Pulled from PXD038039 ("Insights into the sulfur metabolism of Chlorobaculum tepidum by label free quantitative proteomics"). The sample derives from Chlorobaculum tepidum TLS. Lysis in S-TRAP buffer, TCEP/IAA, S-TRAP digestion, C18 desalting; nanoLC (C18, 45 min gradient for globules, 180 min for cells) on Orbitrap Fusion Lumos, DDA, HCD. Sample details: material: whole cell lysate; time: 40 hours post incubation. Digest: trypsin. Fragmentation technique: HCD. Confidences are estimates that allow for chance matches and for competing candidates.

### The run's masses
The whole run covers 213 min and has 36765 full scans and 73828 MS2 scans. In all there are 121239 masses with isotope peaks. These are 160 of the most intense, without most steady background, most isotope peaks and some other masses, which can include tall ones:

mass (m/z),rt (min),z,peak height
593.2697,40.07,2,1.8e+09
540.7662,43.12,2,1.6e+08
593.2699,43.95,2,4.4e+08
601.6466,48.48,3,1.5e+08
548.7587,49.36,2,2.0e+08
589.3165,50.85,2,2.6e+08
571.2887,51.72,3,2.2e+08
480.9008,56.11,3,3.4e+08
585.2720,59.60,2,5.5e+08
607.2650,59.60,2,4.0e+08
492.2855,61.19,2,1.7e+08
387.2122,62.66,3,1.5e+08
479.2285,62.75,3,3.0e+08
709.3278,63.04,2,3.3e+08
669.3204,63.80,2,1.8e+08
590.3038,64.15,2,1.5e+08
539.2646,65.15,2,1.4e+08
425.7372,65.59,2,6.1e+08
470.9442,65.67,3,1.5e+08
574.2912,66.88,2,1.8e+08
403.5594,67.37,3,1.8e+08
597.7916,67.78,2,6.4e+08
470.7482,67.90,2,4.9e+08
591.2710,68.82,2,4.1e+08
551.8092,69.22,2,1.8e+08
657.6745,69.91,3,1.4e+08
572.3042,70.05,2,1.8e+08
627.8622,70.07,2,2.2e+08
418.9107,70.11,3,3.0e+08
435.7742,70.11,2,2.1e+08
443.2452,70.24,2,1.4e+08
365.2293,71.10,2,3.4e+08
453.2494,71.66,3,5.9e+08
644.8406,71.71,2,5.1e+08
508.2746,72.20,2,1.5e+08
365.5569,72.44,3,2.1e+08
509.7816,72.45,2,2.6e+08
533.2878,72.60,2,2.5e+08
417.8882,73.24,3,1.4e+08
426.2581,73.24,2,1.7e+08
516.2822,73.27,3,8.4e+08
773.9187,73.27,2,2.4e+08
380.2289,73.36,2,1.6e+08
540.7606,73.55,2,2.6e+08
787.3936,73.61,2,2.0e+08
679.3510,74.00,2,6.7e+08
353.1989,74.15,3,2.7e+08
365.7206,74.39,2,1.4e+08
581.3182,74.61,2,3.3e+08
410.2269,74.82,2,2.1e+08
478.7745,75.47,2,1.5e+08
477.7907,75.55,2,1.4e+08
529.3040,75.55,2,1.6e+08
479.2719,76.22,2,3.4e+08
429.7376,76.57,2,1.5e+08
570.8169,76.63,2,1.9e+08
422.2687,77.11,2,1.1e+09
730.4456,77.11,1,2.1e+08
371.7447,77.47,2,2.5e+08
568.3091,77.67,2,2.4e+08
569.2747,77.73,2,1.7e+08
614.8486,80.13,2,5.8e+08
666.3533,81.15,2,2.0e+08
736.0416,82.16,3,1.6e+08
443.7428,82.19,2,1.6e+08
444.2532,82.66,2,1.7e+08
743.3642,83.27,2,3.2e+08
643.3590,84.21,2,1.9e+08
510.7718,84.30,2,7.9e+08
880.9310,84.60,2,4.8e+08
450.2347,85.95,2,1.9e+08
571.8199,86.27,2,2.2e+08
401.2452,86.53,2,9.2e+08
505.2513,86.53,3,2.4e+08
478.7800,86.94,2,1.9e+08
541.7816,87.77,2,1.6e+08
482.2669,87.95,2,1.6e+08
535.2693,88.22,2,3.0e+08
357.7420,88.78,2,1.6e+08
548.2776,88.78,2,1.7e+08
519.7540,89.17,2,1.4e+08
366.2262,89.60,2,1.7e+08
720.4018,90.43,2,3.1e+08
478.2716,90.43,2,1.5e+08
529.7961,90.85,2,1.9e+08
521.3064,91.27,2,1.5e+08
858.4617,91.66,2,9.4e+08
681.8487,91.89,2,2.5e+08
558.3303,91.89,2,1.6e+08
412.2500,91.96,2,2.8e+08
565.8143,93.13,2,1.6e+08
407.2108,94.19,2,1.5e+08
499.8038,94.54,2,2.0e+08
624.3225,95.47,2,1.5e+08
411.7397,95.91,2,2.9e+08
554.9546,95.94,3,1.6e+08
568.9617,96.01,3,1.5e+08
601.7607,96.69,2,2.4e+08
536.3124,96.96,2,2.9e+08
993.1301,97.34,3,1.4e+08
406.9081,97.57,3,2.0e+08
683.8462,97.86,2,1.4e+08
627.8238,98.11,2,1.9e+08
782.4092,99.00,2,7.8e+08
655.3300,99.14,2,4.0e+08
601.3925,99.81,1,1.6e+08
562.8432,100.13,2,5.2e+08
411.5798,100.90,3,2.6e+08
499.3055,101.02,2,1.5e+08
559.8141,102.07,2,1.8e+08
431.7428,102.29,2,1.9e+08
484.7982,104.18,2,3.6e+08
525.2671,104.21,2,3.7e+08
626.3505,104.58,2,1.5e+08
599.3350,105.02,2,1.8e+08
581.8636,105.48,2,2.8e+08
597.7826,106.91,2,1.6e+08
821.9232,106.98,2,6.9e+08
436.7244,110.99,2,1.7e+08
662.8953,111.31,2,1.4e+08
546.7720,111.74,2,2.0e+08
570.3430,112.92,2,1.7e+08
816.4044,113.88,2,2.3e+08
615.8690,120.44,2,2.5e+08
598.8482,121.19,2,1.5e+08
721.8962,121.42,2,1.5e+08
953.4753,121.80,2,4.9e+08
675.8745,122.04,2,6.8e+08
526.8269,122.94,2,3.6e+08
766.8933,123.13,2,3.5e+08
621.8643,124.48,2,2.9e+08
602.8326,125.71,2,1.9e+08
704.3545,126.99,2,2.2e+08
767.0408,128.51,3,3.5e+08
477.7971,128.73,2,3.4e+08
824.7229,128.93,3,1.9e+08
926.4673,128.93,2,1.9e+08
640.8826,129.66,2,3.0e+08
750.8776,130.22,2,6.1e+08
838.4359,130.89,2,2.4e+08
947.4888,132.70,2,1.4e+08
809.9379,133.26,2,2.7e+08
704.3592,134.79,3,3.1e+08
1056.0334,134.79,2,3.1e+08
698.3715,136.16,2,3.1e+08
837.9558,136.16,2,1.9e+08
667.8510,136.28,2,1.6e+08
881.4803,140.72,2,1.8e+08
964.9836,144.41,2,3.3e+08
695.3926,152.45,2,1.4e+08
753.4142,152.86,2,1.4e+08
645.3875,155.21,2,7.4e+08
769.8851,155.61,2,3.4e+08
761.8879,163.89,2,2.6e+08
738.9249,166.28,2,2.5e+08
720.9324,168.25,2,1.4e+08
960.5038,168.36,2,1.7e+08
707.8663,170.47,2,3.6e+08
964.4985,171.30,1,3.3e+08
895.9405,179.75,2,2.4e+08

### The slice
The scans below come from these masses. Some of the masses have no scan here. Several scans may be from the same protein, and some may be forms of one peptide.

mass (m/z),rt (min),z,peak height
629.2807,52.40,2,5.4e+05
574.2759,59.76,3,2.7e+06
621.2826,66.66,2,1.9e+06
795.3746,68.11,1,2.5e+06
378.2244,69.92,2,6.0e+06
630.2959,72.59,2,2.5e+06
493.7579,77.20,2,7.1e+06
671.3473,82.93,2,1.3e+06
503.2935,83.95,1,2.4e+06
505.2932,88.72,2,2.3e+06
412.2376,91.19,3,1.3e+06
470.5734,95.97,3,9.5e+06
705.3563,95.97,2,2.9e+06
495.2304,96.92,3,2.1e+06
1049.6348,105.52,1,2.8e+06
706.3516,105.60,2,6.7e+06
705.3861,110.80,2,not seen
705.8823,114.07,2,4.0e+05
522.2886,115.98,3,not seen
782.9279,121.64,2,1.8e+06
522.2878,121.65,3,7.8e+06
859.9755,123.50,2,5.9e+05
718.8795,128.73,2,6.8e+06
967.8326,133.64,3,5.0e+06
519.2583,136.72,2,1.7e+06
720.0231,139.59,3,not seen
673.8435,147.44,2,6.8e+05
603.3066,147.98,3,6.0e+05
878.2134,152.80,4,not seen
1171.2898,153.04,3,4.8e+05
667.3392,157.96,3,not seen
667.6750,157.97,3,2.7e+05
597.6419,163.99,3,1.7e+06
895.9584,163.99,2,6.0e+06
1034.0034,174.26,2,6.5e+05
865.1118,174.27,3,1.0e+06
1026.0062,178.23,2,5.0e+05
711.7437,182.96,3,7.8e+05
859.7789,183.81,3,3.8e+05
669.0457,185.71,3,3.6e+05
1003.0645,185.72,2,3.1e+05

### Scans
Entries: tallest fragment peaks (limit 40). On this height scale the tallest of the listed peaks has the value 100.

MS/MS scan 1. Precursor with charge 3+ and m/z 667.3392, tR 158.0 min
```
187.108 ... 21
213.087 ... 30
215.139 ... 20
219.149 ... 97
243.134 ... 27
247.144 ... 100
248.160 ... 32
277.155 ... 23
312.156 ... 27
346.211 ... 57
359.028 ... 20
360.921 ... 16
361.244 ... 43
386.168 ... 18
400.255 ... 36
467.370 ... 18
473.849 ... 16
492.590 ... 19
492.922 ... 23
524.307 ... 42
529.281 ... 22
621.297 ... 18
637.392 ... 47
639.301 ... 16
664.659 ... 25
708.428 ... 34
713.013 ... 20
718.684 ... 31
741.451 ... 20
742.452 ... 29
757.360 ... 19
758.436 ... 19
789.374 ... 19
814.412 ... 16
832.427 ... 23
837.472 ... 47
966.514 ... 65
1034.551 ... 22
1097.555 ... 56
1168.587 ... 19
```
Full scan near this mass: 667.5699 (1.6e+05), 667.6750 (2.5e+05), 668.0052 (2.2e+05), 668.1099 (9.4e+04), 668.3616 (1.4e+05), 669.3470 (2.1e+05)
Putative peptide: VFVVGGGDTAMEEALYLTK
Estimated confidence: 0.99
Protein: Thioredoxin reductase (trxB, Q8KE48)
Fragment assignments:
  248.160 y2
  361.244 y3
  524.307 y4
  637.392 y5
  708.428 y6
  837.472 y7
  966.514 y8
  1097.555 y9
  1168.587 y10
  247.144 b2
  346.211 b3
  832.427 b9
  814.412 b9-H2O
  219.149 a2
  215.139 int(LT)
  277.155 int(LY)

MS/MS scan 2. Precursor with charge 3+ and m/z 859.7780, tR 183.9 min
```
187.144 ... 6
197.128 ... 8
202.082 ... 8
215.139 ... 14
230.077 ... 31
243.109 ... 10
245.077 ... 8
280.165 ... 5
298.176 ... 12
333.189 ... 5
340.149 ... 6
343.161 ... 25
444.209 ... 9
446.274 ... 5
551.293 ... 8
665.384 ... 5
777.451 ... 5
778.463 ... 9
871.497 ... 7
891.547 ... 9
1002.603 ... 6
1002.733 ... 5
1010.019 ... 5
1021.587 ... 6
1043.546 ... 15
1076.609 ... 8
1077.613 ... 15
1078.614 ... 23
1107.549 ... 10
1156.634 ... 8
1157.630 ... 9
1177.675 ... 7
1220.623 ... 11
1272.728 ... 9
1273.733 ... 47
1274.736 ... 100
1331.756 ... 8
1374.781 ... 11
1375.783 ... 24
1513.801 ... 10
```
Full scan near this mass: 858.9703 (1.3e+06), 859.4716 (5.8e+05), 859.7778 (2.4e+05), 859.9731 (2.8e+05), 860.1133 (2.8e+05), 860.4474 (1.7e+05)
Putative peptide: ITTMLNQVVDEILGDDM(+15.99)KVTGIR
Estimated confidence: 0.60
Protein: Thioredoxin reductase (trxB, Q8KE48), if the peptide is right
Fragment assignments:
  446.274 y4
  1107.549 y10
  1220.623 y11
  215.139 b2
  871.497 y8-CH4SO
  1043.546 y10-CH4SO
  1156.634 y11-CH4SO
  197.128 b2-H2O
  298.176 b3-H2O
  187.144 a2
  1157.630 y11-CH4SO M+1

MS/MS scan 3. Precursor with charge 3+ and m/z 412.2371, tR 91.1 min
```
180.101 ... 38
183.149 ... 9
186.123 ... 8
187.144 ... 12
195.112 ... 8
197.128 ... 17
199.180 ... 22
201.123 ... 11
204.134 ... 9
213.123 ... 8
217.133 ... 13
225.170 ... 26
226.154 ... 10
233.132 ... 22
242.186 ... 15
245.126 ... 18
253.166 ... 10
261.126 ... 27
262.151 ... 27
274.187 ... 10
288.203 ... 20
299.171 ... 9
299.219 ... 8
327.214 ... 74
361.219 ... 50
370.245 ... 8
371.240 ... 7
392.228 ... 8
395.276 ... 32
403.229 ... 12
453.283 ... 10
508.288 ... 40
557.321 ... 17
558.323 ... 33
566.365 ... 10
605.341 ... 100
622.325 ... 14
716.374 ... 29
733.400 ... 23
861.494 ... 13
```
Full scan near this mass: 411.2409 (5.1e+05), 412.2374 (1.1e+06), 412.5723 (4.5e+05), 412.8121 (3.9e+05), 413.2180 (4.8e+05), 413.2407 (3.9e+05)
Putative peptide: IM(+15.99)LKQPFVSR
Estimated confidence: 0.99
Protein: 3-oxoacyl-(Acyl-carrier-protein) reductase, putative (CT1766, Q8KBM0)
Fragment assignments:
  262.151 y2
  361.219 y3
  508.288 y4
  605.341 y5
  733.400 y6
  861.494 y7
  261.126 b2
  245.126 y2-NH3
  716.374 y6-NH3
  197.128 b2-CH4SO
  566.365 b5-CH4SO
  233.132 a2
  242.186 int(LK)
  370.245 int(LKQ)

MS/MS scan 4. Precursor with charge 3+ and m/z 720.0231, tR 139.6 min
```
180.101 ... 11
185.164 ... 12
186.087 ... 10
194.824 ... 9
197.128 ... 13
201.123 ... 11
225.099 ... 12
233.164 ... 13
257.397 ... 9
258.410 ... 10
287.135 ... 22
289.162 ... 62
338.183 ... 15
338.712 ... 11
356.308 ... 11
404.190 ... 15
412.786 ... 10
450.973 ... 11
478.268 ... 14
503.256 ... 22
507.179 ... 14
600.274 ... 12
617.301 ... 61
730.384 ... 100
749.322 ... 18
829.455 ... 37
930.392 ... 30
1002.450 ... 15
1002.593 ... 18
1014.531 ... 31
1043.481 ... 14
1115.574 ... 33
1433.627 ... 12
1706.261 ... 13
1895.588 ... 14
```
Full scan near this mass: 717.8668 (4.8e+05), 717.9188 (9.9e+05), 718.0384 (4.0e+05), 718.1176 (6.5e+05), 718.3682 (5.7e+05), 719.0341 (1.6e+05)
Putative peptide: FLM(+15.99)ETEYITGQVINVDGGR
Estimated confidence: 0.99
Protein: 3-oxoacyl-(Acyl-carrier-protein) reductase, putative (CT1766, Q8KBM0)
Fragment assignments:
  289.162 y3
  404.190 y4
  503.256 y5
  617.301 y6
  730.384 y7
  829.455 y8
  1014.531 y10
  1115.574 y11
  930.392 b7
  1043.481 b8
  600.274 y6-NH3
  749.322 b6-H2O
  233.164 a2
  186.087 int(GQ)
  287.135 int(TGQ)
  507.179 int(M(+15.99)ETE)

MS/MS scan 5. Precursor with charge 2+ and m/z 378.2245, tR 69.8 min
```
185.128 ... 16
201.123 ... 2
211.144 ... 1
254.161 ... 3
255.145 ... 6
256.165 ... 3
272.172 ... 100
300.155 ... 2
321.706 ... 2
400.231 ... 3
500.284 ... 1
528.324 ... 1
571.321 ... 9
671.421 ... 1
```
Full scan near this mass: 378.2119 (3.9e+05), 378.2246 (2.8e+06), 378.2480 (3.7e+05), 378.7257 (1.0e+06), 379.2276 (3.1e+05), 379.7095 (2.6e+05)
Putative peptide: ALALDPR
Estimated confidence: 0.98
Protein: ABC transporter, ATP-binding protein (CT1901, Q8KB88)
Fragment assignments:
  272.172 y2
  500.284 y4
  571.321 y5
  185.128 b2
  256.165 b3
  254.161 y2-H2O
  255.145 y2-NH3
  300.155 int(ALD)

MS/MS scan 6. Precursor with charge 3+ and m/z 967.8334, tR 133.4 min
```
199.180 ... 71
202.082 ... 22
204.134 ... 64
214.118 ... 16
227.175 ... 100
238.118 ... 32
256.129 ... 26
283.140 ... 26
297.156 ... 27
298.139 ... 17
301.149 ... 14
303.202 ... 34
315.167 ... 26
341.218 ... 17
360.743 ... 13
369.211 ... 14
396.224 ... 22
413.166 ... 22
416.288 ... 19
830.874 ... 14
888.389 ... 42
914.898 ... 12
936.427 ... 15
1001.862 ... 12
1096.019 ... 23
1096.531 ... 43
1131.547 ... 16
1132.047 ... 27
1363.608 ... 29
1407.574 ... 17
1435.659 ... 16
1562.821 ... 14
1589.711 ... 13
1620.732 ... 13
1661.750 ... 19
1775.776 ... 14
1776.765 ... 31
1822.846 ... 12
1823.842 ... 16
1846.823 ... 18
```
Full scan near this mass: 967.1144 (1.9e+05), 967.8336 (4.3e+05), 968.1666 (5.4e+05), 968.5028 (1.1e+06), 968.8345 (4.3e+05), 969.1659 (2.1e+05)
Putative peptide: ILVNSIAPGTISAYSGRDEEPEADLVGK
Estimated confidence: 0.90
Protein: 3-oxoacyl-(Acyl-carrier-protein) reductase, putative (CT1766, Q8KBM0)
Fragment assignments:
  204.134 y2
  303.202 y3
  416.288 y4
  1822.846 y17
  1096.019 y21 2+
  1131.547 y22 2+
  227.175 b2
  199.180 a2
  238.118 int(PGT-H2O)
  256.129 int(PGT)
  283.140 int(VNS-H2O)
  297.156 int(NSI-H2O)
  298.139 int(PEA)
  301.149 int(VNS)
  315.167 int(NSI)
  369.211 int(SIAP)
  413.166 int(PEAD)
  1132.047 y22 2+ M+1
  1823.842 y17 M+1

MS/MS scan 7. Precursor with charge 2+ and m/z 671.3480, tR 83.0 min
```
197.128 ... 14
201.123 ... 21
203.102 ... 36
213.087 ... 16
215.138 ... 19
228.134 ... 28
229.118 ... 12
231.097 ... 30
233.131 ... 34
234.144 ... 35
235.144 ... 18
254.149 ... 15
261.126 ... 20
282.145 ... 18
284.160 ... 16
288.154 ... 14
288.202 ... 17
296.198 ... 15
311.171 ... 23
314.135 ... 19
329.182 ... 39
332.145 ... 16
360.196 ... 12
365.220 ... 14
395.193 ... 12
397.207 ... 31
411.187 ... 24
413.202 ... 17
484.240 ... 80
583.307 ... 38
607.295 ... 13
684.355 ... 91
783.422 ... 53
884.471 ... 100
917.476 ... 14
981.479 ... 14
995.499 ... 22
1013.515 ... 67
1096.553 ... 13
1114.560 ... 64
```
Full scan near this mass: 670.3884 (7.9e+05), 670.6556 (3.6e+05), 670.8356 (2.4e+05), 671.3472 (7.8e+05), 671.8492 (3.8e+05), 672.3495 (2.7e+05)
Putative peptide: GGITETVTVSYSK
Estimated confidence: 0.99
Protein: NADPH-dependent 7-cyano-7-deazaguanine reductase (queF, Q9F719)
Fragment assignments:
  234.144 y2
  397.207 y3
  484.240 y4
  583.307 y5
  684.355 y6
  783.422 y7
  884.471 y8
  1013.515 y9
  1114.560 y10
  228.134 b3
  329.182 b4
  995.499 y9-H2O
  1096.553 y10-H2O
  311.171 b4-H2O
  197.128 int(IT-H2O)
  201.123 int(TV)
  203.102 int(TE-CO)
  213.087 int(TE-H2O)
  215.138 int(IT)
  231.097 int(TE)
  288.154 int(TVS)
  314.135 int(TET-H2O)
  332.145 int(TET)

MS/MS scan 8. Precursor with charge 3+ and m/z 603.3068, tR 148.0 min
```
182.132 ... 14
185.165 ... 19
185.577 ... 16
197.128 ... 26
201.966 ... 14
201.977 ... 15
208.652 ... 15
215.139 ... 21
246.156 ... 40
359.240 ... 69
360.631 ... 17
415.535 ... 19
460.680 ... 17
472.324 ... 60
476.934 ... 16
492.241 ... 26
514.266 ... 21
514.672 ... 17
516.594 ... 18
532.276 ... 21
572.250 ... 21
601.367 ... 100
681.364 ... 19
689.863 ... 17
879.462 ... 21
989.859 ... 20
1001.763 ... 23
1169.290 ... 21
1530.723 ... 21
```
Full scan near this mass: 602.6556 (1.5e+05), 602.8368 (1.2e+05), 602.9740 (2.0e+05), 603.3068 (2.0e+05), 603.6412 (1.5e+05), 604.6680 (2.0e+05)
Putative peptide: SPFSLM(+15.99)LDNGQEILAR picked at isotope +1
Estimated confidence: 0.90
Protein: Thioredoxin reductase (trxB, Q8KE48)
Fragment assignments:
  246.156 y2
  359.240 y3
  472.324 y4
  601.367 y5
  532.276 b5
  514.266 b5-H2O

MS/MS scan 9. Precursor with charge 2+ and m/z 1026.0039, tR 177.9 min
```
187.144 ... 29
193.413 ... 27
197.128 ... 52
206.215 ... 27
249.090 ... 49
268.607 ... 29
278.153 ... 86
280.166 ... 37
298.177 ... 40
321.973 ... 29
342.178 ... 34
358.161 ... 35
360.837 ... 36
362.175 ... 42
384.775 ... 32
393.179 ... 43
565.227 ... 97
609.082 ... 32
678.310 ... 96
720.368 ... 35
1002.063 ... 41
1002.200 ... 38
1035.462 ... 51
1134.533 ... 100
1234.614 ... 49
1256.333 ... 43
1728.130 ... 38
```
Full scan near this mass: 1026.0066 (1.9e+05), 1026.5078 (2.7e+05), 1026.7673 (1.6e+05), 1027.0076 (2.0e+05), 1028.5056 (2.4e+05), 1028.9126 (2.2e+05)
Putative peptide: ITTM(+15.99)LNQVVDEILGDDMK
Estimated confidence: 0.90
Protein: Thioredoxin reductase (trxB, Q8KE48)
Fragment assignments:
  278.153 y2
  393.179 y3
  565.227 y5
  678.310 y6
  1035.462 y9
  1134.533 y10
  197.128 b2-H2O
  298.177 b3-H2O
  187.144 a2
  249.090 int(TM(+15.99))
  342.178 int(NQV)
  358.161 int(DEI)
  362.175 int(TM(+15.99)L)

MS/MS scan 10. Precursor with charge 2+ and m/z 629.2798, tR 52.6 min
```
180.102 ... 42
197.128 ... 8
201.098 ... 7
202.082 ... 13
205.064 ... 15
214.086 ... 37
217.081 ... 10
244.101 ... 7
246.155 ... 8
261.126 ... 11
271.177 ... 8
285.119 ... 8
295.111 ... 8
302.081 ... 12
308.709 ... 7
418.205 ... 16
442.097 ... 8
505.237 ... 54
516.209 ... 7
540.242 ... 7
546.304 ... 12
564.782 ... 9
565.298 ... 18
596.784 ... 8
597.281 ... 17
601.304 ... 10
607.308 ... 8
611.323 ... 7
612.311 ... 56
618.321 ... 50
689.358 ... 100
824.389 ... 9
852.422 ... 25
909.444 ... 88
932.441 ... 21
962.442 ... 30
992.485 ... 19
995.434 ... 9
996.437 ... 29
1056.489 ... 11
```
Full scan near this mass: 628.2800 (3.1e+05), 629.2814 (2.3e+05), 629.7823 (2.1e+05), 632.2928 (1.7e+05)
Putative peptide: NSM(+15.99)GYALSGGER
Estimated confidence: 0.99
Protein: ABC transporter, ATP-binding protein (CT1901, Q8KB88)
Fragment assignments:
  418.205 y4
  505.237 y5
  618.321 y6
  689.358 y7
  852.422 y8
  909.444 y9
  202.082 b2
  992.485 y10-CH4SO
  285.119 b3-CH4SO
  597.281 parent-CH4SO 2+
  205.064 int(M(+15.99)G)

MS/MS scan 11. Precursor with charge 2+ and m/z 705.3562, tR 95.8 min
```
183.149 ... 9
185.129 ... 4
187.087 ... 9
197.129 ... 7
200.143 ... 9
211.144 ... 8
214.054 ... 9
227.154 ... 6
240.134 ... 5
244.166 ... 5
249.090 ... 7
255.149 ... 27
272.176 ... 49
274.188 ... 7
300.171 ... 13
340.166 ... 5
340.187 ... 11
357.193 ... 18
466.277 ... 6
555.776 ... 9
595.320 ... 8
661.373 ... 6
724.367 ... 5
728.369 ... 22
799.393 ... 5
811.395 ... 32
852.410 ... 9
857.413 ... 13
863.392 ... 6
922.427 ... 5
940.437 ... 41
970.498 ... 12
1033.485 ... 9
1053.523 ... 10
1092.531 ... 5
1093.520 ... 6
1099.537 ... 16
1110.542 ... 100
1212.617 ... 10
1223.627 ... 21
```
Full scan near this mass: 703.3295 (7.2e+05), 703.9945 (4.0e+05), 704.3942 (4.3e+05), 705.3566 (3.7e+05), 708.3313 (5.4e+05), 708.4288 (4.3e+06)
Putative peptide: WLGIESEEKYR
Estimated confidence: 0.99
Protein: Thioredoxin reductase (trxB, Q8KE48)
Fragment assignments:
  466.277 y3
  595.320 y4
  724.367 y5
  811.395 y6
  940.437 y7
  1053.523 y8
  1110.542 y9
  555.776 y9 2+
  1223.627 y10
  300.171 b2
  357.193 b3
  922.427 y7-H2O
  1092.531 y9-H2O
  1093.520 y9-NH3
  272.176 a2
Probable co-eluting peptide: VPLEIEPNEVNR, 2+, precursor 704.87. Ions: b2 197.129, y6 728.369, y7 857.413, y8 970.498, y9 1099.537, y10 1212.617

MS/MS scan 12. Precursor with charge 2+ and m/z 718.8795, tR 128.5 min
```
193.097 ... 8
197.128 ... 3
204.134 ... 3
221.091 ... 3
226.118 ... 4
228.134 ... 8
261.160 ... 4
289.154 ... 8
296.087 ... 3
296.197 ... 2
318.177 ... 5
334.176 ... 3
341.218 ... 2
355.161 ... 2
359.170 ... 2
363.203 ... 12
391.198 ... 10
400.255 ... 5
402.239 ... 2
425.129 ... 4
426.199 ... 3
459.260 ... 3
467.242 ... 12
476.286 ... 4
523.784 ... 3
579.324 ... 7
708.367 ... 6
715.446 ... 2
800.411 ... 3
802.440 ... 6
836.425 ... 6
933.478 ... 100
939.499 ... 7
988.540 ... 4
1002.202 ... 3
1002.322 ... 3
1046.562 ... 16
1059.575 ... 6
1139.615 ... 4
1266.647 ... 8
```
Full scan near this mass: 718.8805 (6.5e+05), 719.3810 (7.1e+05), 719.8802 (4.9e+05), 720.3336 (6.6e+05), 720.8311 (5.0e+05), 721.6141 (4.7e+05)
Putative peptide: GIGYLPQEASVFR
Estimated confidence: 0.99
Protein: ABC transporter, ATP-binding protein (CT1901, Q8KB88)
Fragment assignments:
  579.324 y5
  708.367 y6
  836.425 y7
  933.478 y8
  467.242 y8 2+
  1046.562 y9
  523.784 y9 2+
  1266.647 y11
  228.134 b3
  391.198 b4
  363.203 a4
  193.097 int(GY-CO)
  221.091 int(GY)
  226.118 int(PQ)
  334.176 int(IGY)
  355.161 int(PQE)
  426.199 int(PQEA)

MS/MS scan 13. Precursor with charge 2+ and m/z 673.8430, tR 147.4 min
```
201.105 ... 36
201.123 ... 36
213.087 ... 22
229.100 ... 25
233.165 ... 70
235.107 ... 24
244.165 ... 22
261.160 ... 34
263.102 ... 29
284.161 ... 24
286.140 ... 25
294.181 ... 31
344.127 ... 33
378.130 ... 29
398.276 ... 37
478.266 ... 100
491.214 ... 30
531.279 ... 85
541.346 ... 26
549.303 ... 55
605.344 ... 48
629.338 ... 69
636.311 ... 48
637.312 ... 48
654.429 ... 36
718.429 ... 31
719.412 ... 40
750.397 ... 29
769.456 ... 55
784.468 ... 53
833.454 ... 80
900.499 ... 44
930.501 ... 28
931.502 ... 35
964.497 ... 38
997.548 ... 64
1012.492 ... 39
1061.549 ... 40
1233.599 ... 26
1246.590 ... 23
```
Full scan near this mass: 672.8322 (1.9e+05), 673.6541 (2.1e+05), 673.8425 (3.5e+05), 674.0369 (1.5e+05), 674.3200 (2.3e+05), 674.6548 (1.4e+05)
Putative peptide: LGDPMDIVM(+15.99)AIR
Estimated confidence: 0.99
Protein: 3-oxoacyl-(Acyl-carrier-protein) reductase, putative (CT1766, Q8KBM0)
Fragment assignments:
  605.344 y5
  718.429 y6
  833.454 y7
  964.497 y8
  1061.549 y9
  531.279 y9 2+
  1233.599 y11
  286.140 b3
  541.346 y5-CH4SO
  654.429 y6-CH4SO
  769.456 y7-CH4SO
  900.499 y8-CH4SO
  997.548 y9-CH4SO
  344.127 int(DPM)

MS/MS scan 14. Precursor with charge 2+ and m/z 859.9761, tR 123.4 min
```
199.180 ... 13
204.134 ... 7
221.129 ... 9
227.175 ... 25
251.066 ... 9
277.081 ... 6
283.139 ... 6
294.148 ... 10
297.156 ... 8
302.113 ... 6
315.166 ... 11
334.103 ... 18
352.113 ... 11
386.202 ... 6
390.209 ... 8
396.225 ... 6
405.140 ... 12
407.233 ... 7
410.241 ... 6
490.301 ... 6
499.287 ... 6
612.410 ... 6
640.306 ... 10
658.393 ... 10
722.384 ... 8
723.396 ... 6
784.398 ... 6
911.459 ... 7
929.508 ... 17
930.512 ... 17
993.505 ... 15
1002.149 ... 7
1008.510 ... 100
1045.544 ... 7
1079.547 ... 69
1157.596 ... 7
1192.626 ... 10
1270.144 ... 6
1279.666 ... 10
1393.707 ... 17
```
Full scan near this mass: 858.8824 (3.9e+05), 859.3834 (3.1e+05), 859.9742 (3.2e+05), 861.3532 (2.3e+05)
Putative peptide: ILVNSIAPGTISAYSGR
Estimated confidence: 0.99
Protein: 3-oxoacyl-(Acyl-carrier-protein) reductase, putative (CT1766, Q8KBM0)
Fragment assignments:
  640.306 y6
  911.459 y9
  1008.510 y10
  1079.547 y11
  1192.626 y12
  1279.666 y13
  1393.707 y14
  227.175 b2
  199.180 a2
  297.156 int(NSI-H2O)
  315.166 int(NSI)
  386.202 int(NSIA)

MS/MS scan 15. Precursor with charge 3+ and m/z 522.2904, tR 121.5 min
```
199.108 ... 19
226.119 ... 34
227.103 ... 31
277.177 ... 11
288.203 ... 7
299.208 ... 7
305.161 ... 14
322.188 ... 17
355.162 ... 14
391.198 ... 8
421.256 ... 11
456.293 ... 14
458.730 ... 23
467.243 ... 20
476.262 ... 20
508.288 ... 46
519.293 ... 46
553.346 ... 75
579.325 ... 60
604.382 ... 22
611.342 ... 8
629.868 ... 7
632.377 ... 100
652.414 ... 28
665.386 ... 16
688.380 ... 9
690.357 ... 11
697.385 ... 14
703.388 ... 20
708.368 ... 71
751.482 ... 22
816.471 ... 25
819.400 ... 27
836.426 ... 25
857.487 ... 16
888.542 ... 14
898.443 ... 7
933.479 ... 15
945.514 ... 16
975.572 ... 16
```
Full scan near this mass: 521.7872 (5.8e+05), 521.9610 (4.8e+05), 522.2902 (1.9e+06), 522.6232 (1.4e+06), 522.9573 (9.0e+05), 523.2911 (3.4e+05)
Relative to scan 12, the neutral mass is about 128.10 Da heavier. Recurring here: scan 12's y5, y6, y7, y8 and y8 2+. Shifted by that mass: that scan's b4 to 519.293 (b5 here).
Putative peptide: KGIGYLPQEASVFR
Estimated confidence: 0.90
Protein: ABC transporter, ATP-binding protein (CT1901, Q8KB88)
Fragment assignments:
  322.188 y2
  421.256 y3
  508.288 y4
  579.325 y5
  708.368 y6
  836.426 y7
  933.479 y8
  467.243 y8 2+
  299.208 b3
  519.293 b5
  632.377 b6
  857.487 b8
  305.161 y2-NH3
  819.400 y7-NH3
  458.730 y8-NH3 2+
  604.382 a6
  226.119 int(PQ)
  355.162 int(PQE)
  391.198 int(GIGY)
Probable co-eluting peptide: GLATM(+15.99)VSHVVPPLAR, 3+, precursor 521.96. Ions: y4 456.293, y5 553.346, y6 652.414, y7 751.482, y8 888.542, y9 975.572

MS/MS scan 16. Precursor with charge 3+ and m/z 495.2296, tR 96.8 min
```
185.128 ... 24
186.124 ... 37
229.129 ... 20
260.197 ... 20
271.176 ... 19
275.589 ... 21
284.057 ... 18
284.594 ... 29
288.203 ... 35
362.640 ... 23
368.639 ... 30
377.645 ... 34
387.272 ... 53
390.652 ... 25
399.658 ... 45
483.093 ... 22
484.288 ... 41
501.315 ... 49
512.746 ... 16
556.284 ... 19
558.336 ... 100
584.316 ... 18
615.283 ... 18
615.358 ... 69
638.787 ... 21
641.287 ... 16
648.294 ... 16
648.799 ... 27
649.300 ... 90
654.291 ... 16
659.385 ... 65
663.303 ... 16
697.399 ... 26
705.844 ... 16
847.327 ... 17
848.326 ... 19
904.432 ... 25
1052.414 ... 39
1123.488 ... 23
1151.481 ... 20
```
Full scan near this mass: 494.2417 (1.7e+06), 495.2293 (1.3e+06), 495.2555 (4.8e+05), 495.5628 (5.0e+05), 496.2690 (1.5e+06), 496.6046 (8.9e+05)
Putative peptide: none found

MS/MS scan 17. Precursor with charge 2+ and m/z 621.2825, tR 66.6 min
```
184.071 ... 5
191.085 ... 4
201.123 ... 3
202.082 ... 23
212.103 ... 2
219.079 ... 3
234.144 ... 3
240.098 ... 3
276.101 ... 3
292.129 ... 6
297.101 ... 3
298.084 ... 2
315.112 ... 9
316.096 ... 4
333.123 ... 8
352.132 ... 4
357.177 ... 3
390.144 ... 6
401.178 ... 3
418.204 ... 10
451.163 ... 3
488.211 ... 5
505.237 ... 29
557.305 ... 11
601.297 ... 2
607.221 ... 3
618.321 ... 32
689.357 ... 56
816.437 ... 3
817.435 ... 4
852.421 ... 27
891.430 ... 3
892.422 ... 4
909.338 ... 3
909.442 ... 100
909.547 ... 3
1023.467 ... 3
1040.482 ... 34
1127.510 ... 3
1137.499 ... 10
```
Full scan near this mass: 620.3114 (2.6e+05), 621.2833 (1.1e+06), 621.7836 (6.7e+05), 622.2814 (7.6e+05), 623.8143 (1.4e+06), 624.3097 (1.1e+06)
Against scan 10, the neutral mass is about 15.99 Da lighter. Recurring here: that scan's b2, y4, y5, y6, y7, y8 and y9.
Putative peptide: NSMGYALSGGER
Estimated confidence: 0.99
Protein: ABC transporter, ATP-binding protein (CT1901, Q8KB88)
Fragment assignments:
  418.204 y4
  505.237 y5
  618.321 y6
  689.357 y7
  852.421 y8
  909.442 y9
  1040.482 y10
  1127.510 y11
  202.082 b2
  333.123 b3
  390.144 b4
  401.178 y4-NH3
  488.211 y5-NH3
  601.297 y6-NH3
  891.430 y9-H2O
  892.422 y9-NH3
  184.071 b2-H2O
  315.112 b3-H2O
  316.096 b3-NH3
  607.221 b6-NH3
  191.085 int(SM-CO)
  201.123 int(LS)
  219.079 int(SM)
  276.101 int(SMG)
  292.129 int(GYA)
  352.132 int(MGY)

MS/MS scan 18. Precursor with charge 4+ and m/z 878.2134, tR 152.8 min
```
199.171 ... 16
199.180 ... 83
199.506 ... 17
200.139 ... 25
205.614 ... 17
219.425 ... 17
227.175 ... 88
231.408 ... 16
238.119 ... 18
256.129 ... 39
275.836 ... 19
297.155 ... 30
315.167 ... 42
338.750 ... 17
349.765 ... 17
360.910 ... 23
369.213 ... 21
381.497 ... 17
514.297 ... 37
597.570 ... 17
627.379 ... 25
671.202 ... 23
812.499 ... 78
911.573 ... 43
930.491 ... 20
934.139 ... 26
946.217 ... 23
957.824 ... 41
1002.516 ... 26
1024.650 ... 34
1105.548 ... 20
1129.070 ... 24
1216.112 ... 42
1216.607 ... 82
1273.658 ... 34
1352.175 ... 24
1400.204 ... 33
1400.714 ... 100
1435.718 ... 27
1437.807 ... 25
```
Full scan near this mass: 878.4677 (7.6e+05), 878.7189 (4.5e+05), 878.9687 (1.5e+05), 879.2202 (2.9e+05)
Compared with scan 6, the neutral mass is about 608.35 Da heavier. Shared peaks include that scan's b2. Moved by the same mass, divided by the ion's charge: scan 6's y2 to 812.499 (y7 here), y4 to 1024.650 (y9 here), y21 2+ to 1400.204 (y26 2+ here), y22 2+ to 1435.718 (y27 2+ here).
Putative peptide: ILVNSIAPGTISAYSGRDEEPEADLVGKIPLER
Estimated confidence: 0.90
Protein: 3-oxoacyl-(Acyl-carrier-protein) reductase, putative (CT1766, Q8KBM0)
Fragment assignments:
  514.297 y4
  627.379 y5
  812.499 y7
  911.573 y8
  1024.650 y9
  1216.112 y22 2+
  1400.204 y26 2+
  1435.718 y27 2+
  227.175 b2
  199.180 a2
  238.119 int(PGT-H2O)
  256.129 int(PGT)
  297.155 int(NSI-H2O)
  315.167 int(NSI)
  369.213 int(SIAP)
  1216.607 y22 2+ M+1
  1400.714 y26 2+ M+1

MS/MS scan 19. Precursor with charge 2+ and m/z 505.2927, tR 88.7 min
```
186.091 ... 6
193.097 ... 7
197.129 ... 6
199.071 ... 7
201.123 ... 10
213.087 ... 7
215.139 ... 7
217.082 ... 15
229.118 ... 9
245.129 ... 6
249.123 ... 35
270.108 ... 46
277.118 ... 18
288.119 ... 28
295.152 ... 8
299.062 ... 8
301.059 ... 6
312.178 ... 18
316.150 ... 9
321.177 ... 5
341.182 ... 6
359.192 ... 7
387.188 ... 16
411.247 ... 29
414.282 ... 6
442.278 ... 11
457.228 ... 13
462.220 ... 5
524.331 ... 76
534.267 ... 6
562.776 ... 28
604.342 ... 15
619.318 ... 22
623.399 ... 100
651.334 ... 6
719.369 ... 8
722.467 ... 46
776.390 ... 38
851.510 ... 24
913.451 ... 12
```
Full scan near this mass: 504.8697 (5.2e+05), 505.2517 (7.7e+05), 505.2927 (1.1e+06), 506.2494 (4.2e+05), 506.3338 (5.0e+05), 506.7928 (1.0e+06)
Putative peptide: ASEVVLVHR
Estimated confidence: 0.99
Protein: Thioredoxin reductase (trxB, Q8KE48)
Fragment assignments:
  312.178 y2
  411.247 y3
  524.331 y4
  623.399 y5
  722.467 y6
  851.510 y7
  288.119 b3
  387.188 b4
  295.152 y2-NH3
  270.108 b3-H2O
  359.192 a4
  199.071 int(SE-H2O)
  201.123 int(EV-CO)
  217.082 int(SE)
  229.118 int(EV)
  316.150 int(SEV)

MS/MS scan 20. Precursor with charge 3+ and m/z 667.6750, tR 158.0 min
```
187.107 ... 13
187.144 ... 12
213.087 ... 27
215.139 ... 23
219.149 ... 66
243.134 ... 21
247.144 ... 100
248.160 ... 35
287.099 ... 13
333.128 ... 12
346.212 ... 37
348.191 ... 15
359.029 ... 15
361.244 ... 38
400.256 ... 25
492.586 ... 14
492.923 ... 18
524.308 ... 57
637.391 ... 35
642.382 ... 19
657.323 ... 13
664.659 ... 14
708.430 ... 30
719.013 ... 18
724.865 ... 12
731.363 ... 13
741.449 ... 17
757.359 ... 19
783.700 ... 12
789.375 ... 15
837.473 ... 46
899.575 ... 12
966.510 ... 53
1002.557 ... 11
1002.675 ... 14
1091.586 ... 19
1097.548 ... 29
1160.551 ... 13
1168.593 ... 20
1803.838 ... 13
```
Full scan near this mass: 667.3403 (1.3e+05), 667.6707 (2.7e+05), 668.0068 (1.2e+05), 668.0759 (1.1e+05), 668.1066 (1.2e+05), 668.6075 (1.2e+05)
Putative peptide: VFVVGGGDTAMEEALYLTK picked at isotope +1
Estimated confidence: 0.99
Protein: Thioredoxin reductase (trxB, Q8KE48)
Fragment assignments:
  248.160 y2
  361.244 y3
  524.308 y4
  637.391 y5
  708.430 y6
  837.473 y7
  966.510 y8
  1097.548 y9
  1168.593 y10
  247.144 b2
  346.212 b3
  219.149 a2
  187.144 int(LT-CO)
  215.139 int(LT)
  287.099 int(GGGD)
  348.191 int(ALY)

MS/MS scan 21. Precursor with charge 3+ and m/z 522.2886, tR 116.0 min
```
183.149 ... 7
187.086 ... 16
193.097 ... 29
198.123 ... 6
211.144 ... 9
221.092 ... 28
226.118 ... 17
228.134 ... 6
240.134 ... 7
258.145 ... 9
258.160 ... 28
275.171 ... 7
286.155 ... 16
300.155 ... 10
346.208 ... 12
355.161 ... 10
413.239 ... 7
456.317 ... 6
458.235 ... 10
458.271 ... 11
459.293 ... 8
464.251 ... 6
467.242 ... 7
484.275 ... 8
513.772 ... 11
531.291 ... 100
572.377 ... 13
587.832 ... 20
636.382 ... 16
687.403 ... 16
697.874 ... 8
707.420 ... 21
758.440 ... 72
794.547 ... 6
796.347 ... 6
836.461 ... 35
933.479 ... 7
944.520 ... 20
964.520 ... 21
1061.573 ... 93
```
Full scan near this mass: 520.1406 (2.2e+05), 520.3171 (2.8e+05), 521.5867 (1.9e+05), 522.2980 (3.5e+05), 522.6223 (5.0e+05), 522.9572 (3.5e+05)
Against scan 12, this peptide measures about 128.10 Da heavier. The peaks in common include scan 12's b3. Shifted by that mass, divided by the ion's charge: that scan's y5 to 707.420 (y6 here), y6 to 836.461 (y7 here), y7 to 964.520 (y8 here), y8 to 1061.573 (y9 here), y8 2+ to 531.291 (y9 2+ here).
Putative peptide: GIGYLPQEASVFRK
Estimated confidence: 0.99
Protein: ABC transporter, ATP-binding protein (CT1901, Q8KB88)
Fragment assignments:
  636.382 y5
  707.420 y6
  836.461 y7
  964.520 y8
  1061.573 y9
  531.291 y9 2+
  587.832 y10 2+
  697.874 y12 2+
  228.134 b3
  183.149 int(LP-CO)
  193.097 int(GY-CO)
  198.123 int(PQ-CO)
  211.144 int(LP)
  221.092 int(GY)
  226.118 int(PQ)
  240.134 int(ASV-H2O)
  258.145 int(ASV)
  355.161 int(PQE)
Probable co-eluting peptide: VWADILAQK, 2+, precursor 522.30. Ions: y2 275.171, b2 286.155, y3 346.208, y4 459.293, y5 572.377, y6 687.403, y7 758.440, y8 944.520

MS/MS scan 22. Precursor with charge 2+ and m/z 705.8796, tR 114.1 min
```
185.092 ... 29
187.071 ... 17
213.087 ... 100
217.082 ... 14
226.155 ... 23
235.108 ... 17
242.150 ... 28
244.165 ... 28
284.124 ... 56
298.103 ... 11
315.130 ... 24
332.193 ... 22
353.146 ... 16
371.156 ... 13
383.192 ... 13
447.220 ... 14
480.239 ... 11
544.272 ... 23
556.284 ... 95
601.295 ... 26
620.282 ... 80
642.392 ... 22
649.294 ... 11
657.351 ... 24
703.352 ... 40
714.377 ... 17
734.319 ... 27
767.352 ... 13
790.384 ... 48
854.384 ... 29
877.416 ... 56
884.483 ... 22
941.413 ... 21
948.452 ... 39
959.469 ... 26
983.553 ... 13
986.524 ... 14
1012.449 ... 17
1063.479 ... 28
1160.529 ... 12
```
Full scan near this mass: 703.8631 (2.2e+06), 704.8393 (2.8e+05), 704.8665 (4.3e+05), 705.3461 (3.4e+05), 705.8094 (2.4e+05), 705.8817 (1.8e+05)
Putative peptide: QGEIVGLLGPN(+0.98)GAGK
Estimated confidence: 0.90
Protein: ABC transporter, ATP-binding protein (CT1901, Q8KB88)
Fragment assignments:
  332.193 y4
  447.220 y5
  544.272 y6
  601.295 y7
  714.377 y8
  884.483 y10
  983.553 y11
  315.130 b3
  298.103 b3-NH3

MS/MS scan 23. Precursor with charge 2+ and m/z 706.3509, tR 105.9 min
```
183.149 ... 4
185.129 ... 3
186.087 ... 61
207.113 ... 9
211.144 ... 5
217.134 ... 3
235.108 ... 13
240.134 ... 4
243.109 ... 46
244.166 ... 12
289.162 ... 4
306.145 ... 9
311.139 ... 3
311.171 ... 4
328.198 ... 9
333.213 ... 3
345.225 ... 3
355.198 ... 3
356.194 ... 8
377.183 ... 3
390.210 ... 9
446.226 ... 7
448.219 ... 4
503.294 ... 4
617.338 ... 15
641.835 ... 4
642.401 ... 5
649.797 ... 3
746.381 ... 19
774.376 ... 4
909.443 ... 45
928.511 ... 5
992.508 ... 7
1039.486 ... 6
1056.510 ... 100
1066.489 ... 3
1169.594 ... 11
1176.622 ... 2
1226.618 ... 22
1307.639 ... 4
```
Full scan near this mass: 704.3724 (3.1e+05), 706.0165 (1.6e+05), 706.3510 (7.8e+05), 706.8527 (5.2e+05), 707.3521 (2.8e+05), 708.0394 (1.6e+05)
Putative peptide: NAGIFYENITNR
Estimated confidence: 0.99
Protein: NADPH-dependent 7-cyano-7-deazaguanine reductase (queF, Q9F719)
Fragment assignments:
  289.162 y2
  390.210 y3
  503.294 y4
  617.338 y5
  746.381 y6
  909.443 y7
  1056.510 y8
  1169.594 y9
  1226.618 y10
  186.087 b2
  243.109 b3
  356.194 b4
  1039.486 y8-NH3
  328.198 a4
  311.139 int(FY)

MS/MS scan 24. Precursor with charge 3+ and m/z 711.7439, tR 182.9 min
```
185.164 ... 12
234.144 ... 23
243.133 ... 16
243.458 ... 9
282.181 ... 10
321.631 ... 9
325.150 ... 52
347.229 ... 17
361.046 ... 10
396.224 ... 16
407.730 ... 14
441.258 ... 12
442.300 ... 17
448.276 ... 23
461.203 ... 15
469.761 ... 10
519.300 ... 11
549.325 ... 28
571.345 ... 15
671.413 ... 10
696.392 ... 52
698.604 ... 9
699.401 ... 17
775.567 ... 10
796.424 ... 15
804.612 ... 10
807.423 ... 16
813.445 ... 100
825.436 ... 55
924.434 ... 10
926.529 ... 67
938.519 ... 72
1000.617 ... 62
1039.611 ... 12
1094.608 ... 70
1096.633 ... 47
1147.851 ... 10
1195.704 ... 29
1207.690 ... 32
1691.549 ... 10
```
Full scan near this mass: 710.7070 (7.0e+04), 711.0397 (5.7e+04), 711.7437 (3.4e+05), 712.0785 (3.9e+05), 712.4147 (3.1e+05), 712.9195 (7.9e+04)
Putative peptide: KLTVEQNILGVLEFTTLSK
Estimated confidence: 0.99
Protein: ABC transporter, ATP-binding protein (CT1901, Q8KB88)
Fragment assignments:
  234.144 y2
  347.229 y3
  448.276 y4
  549.325 y5
  696.392 y6
  825.436 y7
  938.519 y8
  469.761 y8 2+
  519.300 y9 2+
  1094.608 y10
  1207.690 y11
  442.300 b4
  571.345 b5
  699.401 b6
  813.445 b7
  926.529 b8
  1039.611 b9
  1096.633 b10
  1195.704 b11
  807.423 y7-H2O
  796.424 b7-NH3
  243.133 int(LE)

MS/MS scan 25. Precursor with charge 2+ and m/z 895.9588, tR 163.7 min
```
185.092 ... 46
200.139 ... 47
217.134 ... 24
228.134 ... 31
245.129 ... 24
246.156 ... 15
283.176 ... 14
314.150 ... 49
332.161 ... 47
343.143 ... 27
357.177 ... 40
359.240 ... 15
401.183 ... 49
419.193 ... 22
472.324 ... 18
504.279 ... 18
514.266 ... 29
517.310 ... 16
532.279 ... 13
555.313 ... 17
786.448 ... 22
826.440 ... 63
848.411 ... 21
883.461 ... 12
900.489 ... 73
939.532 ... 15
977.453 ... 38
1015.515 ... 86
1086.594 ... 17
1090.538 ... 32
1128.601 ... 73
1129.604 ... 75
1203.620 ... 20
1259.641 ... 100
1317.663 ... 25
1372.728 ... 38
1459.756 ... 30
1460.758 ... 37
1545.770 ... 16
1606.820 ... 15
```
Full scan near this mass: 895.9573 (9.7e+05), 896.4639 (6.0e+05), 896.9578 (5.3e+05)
Putative peptide: SPFSLMLDNGQEILAR
Estimated confidence: 0.99
Protein: Thioredoxin reductase (trxB, Q8KE48)
Fragment assignments:
  246.156 y2
  359.240 y3
  472.324 y4
  786.448 y7
  900.489 y8
  1015.515 y9
  1128.601 y10
  1259.641 y11
  1372.728 y12
  1459.756 y13
  1606.820 y14
  185.092 b2
  332.161 b3
  419.193 b4
  532.279 b5
  1545.770 b14
  883.461 y8-NH3
  314.150 b3-H2O
  401.183 b4-H2O
  514.266 b5-H2O
  504.279 a5
  217.134 int(PF-CO)
  245.129 int(PF)
  1129.604 y10 M+1
  1460.758 y13 M+1
Probable co-eluting peptide: NIELPEPGKYGVGM(+15.99)VFLPPDLTQR, 3+, precursor 896.14. Ions: b2 228.134, b3 357.177, y4 517.310, y7 826.440, y8 939.532, y9 1086.594

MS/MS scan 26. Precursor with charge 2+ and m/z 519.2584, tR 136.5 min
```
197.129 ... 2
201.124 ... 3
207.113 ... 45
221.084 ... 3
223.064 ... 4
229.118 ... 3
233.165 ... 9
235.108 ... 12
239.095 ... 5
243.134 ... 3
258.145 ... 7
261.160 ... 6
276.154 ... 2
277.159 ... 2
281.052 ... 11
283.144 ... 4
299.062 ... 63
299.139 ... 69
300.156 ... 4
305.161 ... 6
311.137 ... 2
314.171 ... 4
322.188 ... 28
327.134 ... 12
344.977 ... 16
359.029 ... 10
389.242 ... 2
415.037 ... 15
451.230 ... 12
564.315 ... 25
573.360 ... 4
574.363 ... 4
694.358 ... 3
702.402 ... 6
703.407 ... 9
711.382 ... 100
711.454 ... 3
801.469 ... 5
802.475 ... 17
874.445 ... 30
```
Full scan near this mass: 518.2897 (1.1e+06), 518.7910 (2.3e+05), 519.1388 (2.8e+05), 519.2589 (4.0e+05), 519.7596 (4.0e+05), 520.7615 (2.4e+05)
Putative peptide: YYFLEFR
Estimated confidence: 0.99
Protein: NADPH-dependent 7-cyano-7-deazaguanine reductase (queF, Q9F719)
Fragment assignments:
  322.188 y2
  451.230 y3
  564.315 y4
  711.382 y5
  874.445 y6
  327.134 b2
  305.161 y2-NH3
  694.358 y5-NH3
  299.139 a2
  233.165 int(FL-CO)
  243.134 int(LE)
  261.160 int(FL)
  283.144 int(YF-CO)
  311.137 int(YF)
Probable co-eluting peptide: SFVEALLEK, 2+, precursor 518.29. Ions: b2 235.108, y2 276.154, y3 389.242, y5 573.360, y6 702.402, y7 801.469

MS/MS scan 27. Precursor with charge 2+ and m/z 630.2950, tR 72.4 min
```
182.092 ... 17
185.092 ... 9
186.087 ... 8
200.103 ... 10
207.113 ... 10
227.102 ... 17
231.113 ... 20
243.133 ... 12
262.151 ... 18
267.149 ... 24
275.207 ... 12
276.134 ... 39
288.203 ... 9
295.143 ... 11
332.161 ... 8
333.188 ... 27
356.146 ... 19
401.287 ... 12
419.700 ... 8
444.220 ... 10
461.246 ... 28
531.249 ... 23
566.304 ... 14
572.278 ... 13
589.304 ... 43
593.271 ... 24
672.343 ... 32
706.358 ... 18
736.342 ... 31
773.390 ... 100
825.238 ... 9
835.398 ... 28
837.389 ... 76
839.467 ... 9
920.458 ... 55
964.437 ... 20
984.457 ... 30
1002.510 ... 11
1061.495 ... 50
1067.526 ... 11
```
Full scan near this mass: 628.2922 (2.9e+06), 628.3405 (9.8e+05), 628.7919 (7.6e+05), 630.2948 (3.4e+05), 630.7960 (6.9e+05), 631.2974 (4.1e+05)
Putative peptide: GAFFTM(+15.99)QQASR
Estimated confidence: 0.99
Protein: 3-oxoacyl-(Acyl-carrier-protein) reductase, putative (CT1766, Q8KBM0)
Fragment assignments:
  262.151 y2
  333.188 y3
  461.246 y4
  589.304 y5
  736.342 y6
  837.389 y7
  984.457 y8
  276.134 b3
  444.220 y4-NH3
  572.278 y5-NH3
  672.343 y6-CH4SO
  773.390 y7-CH4SO
  920.458 y8-CH4SO
  1067.526 y9-CH4SO
  593.271 y10-NH3 2+
Probable co-eluting peptide: QAPEEISEAMR, 2+, precursor 630.80. Ions: b2 200.103, y6 706.358, y7 835.398, y8 964.437, y9 1061.495

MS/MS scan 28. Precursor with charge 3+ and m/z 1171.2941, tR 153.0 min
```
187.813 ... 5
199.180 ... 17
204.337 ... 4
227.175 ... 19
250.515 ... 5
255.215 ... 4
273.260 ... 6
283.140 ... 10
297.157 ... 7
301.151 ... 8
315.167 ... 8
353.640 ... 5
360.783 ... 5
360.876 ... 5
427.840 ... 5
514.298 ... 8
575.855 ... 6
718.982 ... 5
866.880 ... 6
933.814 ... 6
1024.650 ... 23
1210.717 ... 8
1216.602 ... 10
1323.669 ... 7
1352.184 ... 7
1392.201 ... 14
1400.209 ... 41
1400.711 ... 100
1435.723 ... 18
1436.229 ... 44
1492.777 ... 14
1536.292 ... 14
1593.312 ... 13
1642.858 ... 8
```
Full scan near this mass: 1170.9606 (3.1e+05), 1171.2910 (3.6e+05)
Putative peptide: ILVNSIAPGTISAYSGRDEEPEADLVGKIPLER picked at isotope +2
Estimated confidence: 0.50
Close rivals: ILVN(+0.98)SIAPGTISAYSGRDEEPEADLVGKIPLER picked at isotope +1 (confidence 0.10)
Protein: 3-oxoacyl-(Acyl-carrier-protein) reductase, putative (CT1766, Q8KBM0), if the peptide is right
Fragment assignments for the leading candidate:
  514.298 y4
  1024.650 y9
  1210.717 y11
  1400.209 y26 2+
  1435.723 y27 2+
  227.175 b2
  199.180 a2
  283.140 int(VNS-H2O)
  297.157 int(NSI-H2O)
  301.151 int(VNS)
  315.167 int(NSI)
  1400.711 y26 2+ M+1
  1436.229 y27 2+ M+1

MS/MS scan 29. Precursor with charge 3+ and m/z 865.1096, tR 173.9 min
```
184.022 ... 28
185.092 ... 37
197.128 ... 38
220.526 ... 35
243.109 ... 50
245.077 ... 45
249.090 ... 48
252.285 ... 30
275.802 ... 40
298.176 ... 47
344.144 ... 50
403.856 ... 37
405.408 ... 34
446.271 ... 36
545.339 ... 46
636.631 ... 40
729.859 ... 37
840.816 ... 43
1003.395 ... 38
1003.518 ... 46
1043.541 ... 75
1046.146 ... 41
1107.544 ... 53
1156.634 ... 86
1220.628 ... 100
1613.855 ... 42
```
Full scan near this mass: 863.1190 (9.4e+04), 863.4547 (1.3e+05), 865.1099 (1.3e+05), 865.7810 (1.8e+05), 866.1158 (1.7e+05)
Putative peptide: ITTM(+15.99)LNQVVDEILGDDM(+15.99)KVTGIR
Estimated confidence: 0.60
Protein: Thioredoxin reductase (trxB, Q8KE48), if the peptide is right
Fragment assignments:
  446.271 y4
  545.339 y5
  1107.544 y10
  1220.628 y11
  1043.541 y10-CH4SO
  1156.634 y11-CH4SO
  197.128 b2-H2O
  298.176 b3-H2O
  344.144 int(VDE)

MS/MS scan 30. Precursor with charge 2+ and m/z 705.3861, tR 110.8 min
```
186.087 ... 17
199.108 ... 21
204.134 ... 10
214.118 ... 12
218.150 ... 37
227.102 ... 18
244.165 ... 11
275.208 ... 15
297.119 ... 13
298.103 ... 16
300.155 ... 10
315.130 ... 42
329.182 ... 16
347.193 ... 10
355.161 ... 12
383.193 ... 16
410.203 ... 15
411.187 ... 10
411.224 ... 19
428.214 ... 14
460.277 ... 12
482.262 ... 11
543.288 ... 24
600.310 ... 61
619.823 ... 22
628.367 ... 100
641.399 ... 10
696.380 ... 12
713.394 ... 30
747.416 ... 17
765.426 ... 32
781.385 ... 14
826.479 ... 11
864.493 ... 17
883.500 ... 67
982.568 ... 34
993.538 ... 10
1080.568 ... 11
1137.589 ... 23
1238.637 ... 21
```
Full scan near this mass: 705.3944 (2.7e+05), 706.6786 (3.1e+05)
Compared with scan 22, the neutral mass is about 0.99 Da lighter. The peaks in common include scan 22's b3. Shifted by that mass: scan 22's y6 to 543.288, y7 to 600.310, y8 to 713.394, y10 to 883.500, y11 to 982.568.
Putative peptide: QGEIVGLLGPNGAGK
Estimated confidence: 0.90
Protein: ABC transporter, ATP-binding protein (CT1901, Q8KB88)
Fragment assignments:
  204.134 y2
  543.288 y6
  600.310 y7
  713.394 y8
  826.479 y9
  883.500 y10
  982.568 y11
  186.087 b2
  315.130 b3
  428.214 b4
  297.119 b3-H2O
  298.103 b3-NH3
  410.203 b4-H2O
  411.187 b4-NH3
  696.380 parent-H2O 2+
  300.155 int(GEI)

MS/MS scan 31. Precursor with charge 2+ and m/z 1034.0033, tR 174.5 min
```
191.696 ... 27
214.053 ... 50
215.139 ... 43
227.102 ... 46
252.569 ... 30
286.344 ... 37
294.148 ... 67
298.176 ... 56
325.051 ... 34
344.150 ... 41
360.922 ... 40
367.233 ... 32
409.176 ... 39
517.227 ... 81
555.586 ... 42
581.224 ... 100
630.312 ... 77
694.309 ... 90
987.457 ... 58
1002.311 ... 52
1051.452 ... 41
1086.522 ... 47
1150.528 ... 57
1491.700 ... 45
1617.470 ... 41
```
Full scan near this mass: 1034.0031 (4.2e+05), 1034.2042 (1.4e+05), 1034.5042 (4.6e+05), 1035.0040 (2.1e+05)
Against scan 9, the neutral mass is about 16.00 Da heavier. Moved by the same mass: scan 9's y2 to 294.148, y3 to 409.176, y5 to 581.224, y6 to 694.309, y9 to 1051.452.
Putative peptide: ITTM(+15.99)LNQVVDEILGDDM(+15.99)K
Estimated confidence: 0.90
Protein: Thioredoxin reductase (trxB, Q8KE48)
Fragment assignments:
  294.148 y2
  409.176 y3
  581.224 y5
  694.309 y6
  1051.452 y9
  1150.528 y10
  1491.700 y13
  215.139 b2
  630.312 y6-CH4SO
  987.457 y9-CH4SO
  517.227 y9-H2O 2+
  298.176 b3-H2O

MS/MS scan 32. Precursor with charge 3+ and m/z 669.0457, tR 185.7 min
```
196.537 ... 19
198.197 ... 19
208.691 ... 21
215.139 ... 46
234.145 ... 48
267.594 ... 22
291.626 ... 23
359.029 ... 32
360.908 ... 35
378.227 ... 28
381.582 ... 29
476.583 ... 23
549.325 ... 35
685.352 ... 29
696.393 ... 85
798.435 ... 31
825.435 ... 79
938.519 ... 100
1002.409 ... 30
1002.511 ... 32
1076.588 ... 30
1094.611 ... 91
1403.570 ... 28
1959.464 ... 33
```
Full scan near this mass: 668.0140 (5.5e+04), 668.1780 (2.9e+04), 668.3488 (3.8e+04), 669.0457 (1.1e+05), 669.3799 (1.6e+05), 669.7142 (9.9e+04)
Relative to scan 24, the neutral mass is about 128.09 Da lighter. The peaks in common include scan 24's y2, y5, y6, y7, y8 and y10. Shifted by that mass: scan 24's b7 to 685.352 (b6 here), b8 to 798.435 (b7 here).
Putative peptide: LTVEQNILGVLEFTTLSK
Estimated confidence: 0.99
Protein: ABC transporter, ATP-binding protein (CT1901, Q8KB88)
Fragment assignments:
  234.145 y2
  549.325 y5
  696.393 y6
  825.435 y7
  938.519 y8
  1094.611 y10
  215.139 b2
  685.352 b6
  798.435 b7

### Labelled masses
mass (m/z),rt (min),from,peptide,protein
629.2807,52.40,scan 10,NSM(+15.99)GYALSGGER,"ABC transporter, ATP-binding protein (Q8KB88)"
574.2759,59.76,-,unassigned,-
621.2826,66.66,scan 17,NSMGYALSGGER,"ABC transporter, ATP-binding protein (Q8KB88)"
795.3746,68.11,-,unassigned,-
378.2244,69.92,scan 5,ALALDPR,"ABC transporter, ATP-binding protein (Q8KB88)"
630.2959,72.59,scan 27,GAFFTM(+15.99)QQASR,"3-oxoacyl-(Acyl-carrier-protein) reductase, putative (Q8KBM0)"
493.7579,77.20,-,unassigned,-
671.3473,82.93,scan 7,GGITETVTVSYSK,queF
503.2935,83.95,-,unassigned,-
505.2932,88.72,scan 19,ASEVVLVHR,trxB
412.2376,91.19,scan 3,IM(+15.99)LKQPFVSR,"3-oxoacyl-(Acyl-carrier-protein) reductase, putative (Q8KBM0)"
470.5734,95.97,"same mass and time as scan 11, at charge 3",WLGIESEEKYR,trxB
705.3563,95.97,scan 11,WLGIESEEKYR,trxB
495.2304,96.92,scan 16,unassigned,-
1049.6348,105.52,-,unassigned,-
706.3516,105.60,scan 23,NAGIFYENITNR,queF
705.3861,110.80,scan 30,QGEIVGLLGPNGAGK,"ABC transporter, ATP-binding protein (Q8KB88)"
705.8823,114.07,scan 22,QGEIVGLLGPN(+0.98)GAGK,"ABC transporter, ATP-binding protein (Q8KB88)"
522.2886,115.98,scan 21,GIGYLPQEASVFRK,"ABC transporter, ATP-binding protein (Q8KB88)"
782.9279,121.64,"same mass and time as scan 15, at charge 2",KGIGYLPQEASVFR,"ABC transporter, ATP-binding protein (Q8KB88)"
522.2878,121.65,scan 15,KGIGYLPQEASVFR,"ABC transporter, ATP-binding protein (Q8KB88)"
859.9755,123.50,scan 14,ILVNSIAPGTISAYSGR,"3-oxoacyl-(Acyl-carrier-protein) reductase, putative (Q8KBM0)"
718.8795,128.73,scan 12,GIGYLPQEASVFR,"ABC transporter, ATP-binding protein (Q8KB88)"
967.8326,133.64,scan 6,ILVNSIAPGTISAYSGRDEEPEADLVGK,"3-oxoacyl-(Acyl-carrier-protein) reductase, putative (Q8KBM0)"
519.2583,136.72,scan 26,YYFLEFR,queF
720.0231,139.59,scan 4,FLM(+15.99)ETEYITGQVINVDGGR,"3-oxoacyl-(Acyl-carrier-protein) reductase, putative (Q8KBM0)"
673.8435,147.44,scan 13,LGDPMDIVM(+15.99)AIR,"3-oxoacyl-(Acyl-carrier-protein) reductase, putative (Q8KBM0)"
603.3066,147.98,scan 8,SPFSLM(+15.99)LDNGQEILAR picked at isotope +1,trxB
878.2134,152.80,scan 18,ILVNSIAPGTISAYSGRDEEPEADLVGKIPLER,"3-oxoacyl-(Acyl-carrier-protein) reductase, putative (Q8KBM0)"
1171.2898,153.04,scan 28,ILVNSIAPGTISAYSGRDEEPEADLVGKIPLER picked at isotope +2 (only a guess),"3-oxoacyl-(Acyl-carrier-protein) reductase, putative (Q8KBM0), if the peptide is right"
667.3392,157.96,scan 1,VFVVGGGDTAMEEALYLTK,trxB
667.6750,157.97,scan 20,VFVVGGGDTAMEEALYLTK picked at isotope +1,trxB
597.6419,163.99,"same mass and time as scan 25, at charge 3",SPFSLMLDNGQEILAR,trxB
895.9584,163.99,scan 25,SPFSLMLDNGQEILAR,trxB
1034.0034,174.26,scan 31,ITTM(+15.99)LNQVVDEILGDDM(+15.99)K,trxB
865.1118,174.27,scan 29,ITTM(+15.99)LNQVVDEILGDDM(+15.99)KVTGIR (uncertain),"trxB, if the peptide is right"
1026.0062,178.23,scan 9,ITTM(+15.99)LNQVVDEILGDDMK,trxB
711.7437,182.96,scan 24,KLTVEQNILGVLEFTTLSK,"ABC transporter, ATP-binding protein (Q8KB88)"
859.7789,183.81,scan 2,ITTMLNQVVDEILGDDM(+15.99)KVTGIR (uncertain),"trxB, if the peptide is right"
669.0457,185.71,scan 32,LTVEQNILGVLEFTTLSK,"ABC transporter, ATP-binding protein (Q8KB88)"
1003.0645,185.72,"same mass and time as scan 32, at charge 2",LTVEQNILGVLEFTTLSK,"ABC transporter, ATP-binding protein (Q8KB88)"

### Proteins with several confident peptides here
- Scans 1, 8, 9, 11, 19, 20, 25 and 31: 5 peptides of Thioredoxin reductase (trxB, Q8KE48). These scans cover residues 92-107, 119-129, 149-167, 169-177 and 197-214 of its 311 residues. Scans 2 and 29 may belong here too.
- Scans 3, 4, 6, 13, 14, 18 and 27: 7 peptides of 3-oxoacyl-(Acyl-carrier-protein) reductase, putative (CT1766, Q8KBM0). These scans cover residues 118-138 and 179-242 of its 245 residues. Scan 28 may belong here too.
- Scans 5, 10, 12, 15, 17, 21, 22, 24, 30 and 32: 8 peptides of ABC transporter, ATP-binding protein (CT1901, Q8KB88). These scans cover residues 32-46, 82-114, 135-146 and 154-160 of its 247 residues.
- Scans 7, 23 and 26: 3 peptides of NADPH-dependent 7-cyano-7-deazaguanine reductase (queF, Q9F719). These scans cover residues 60-78 and 102-114 of its 117 residues.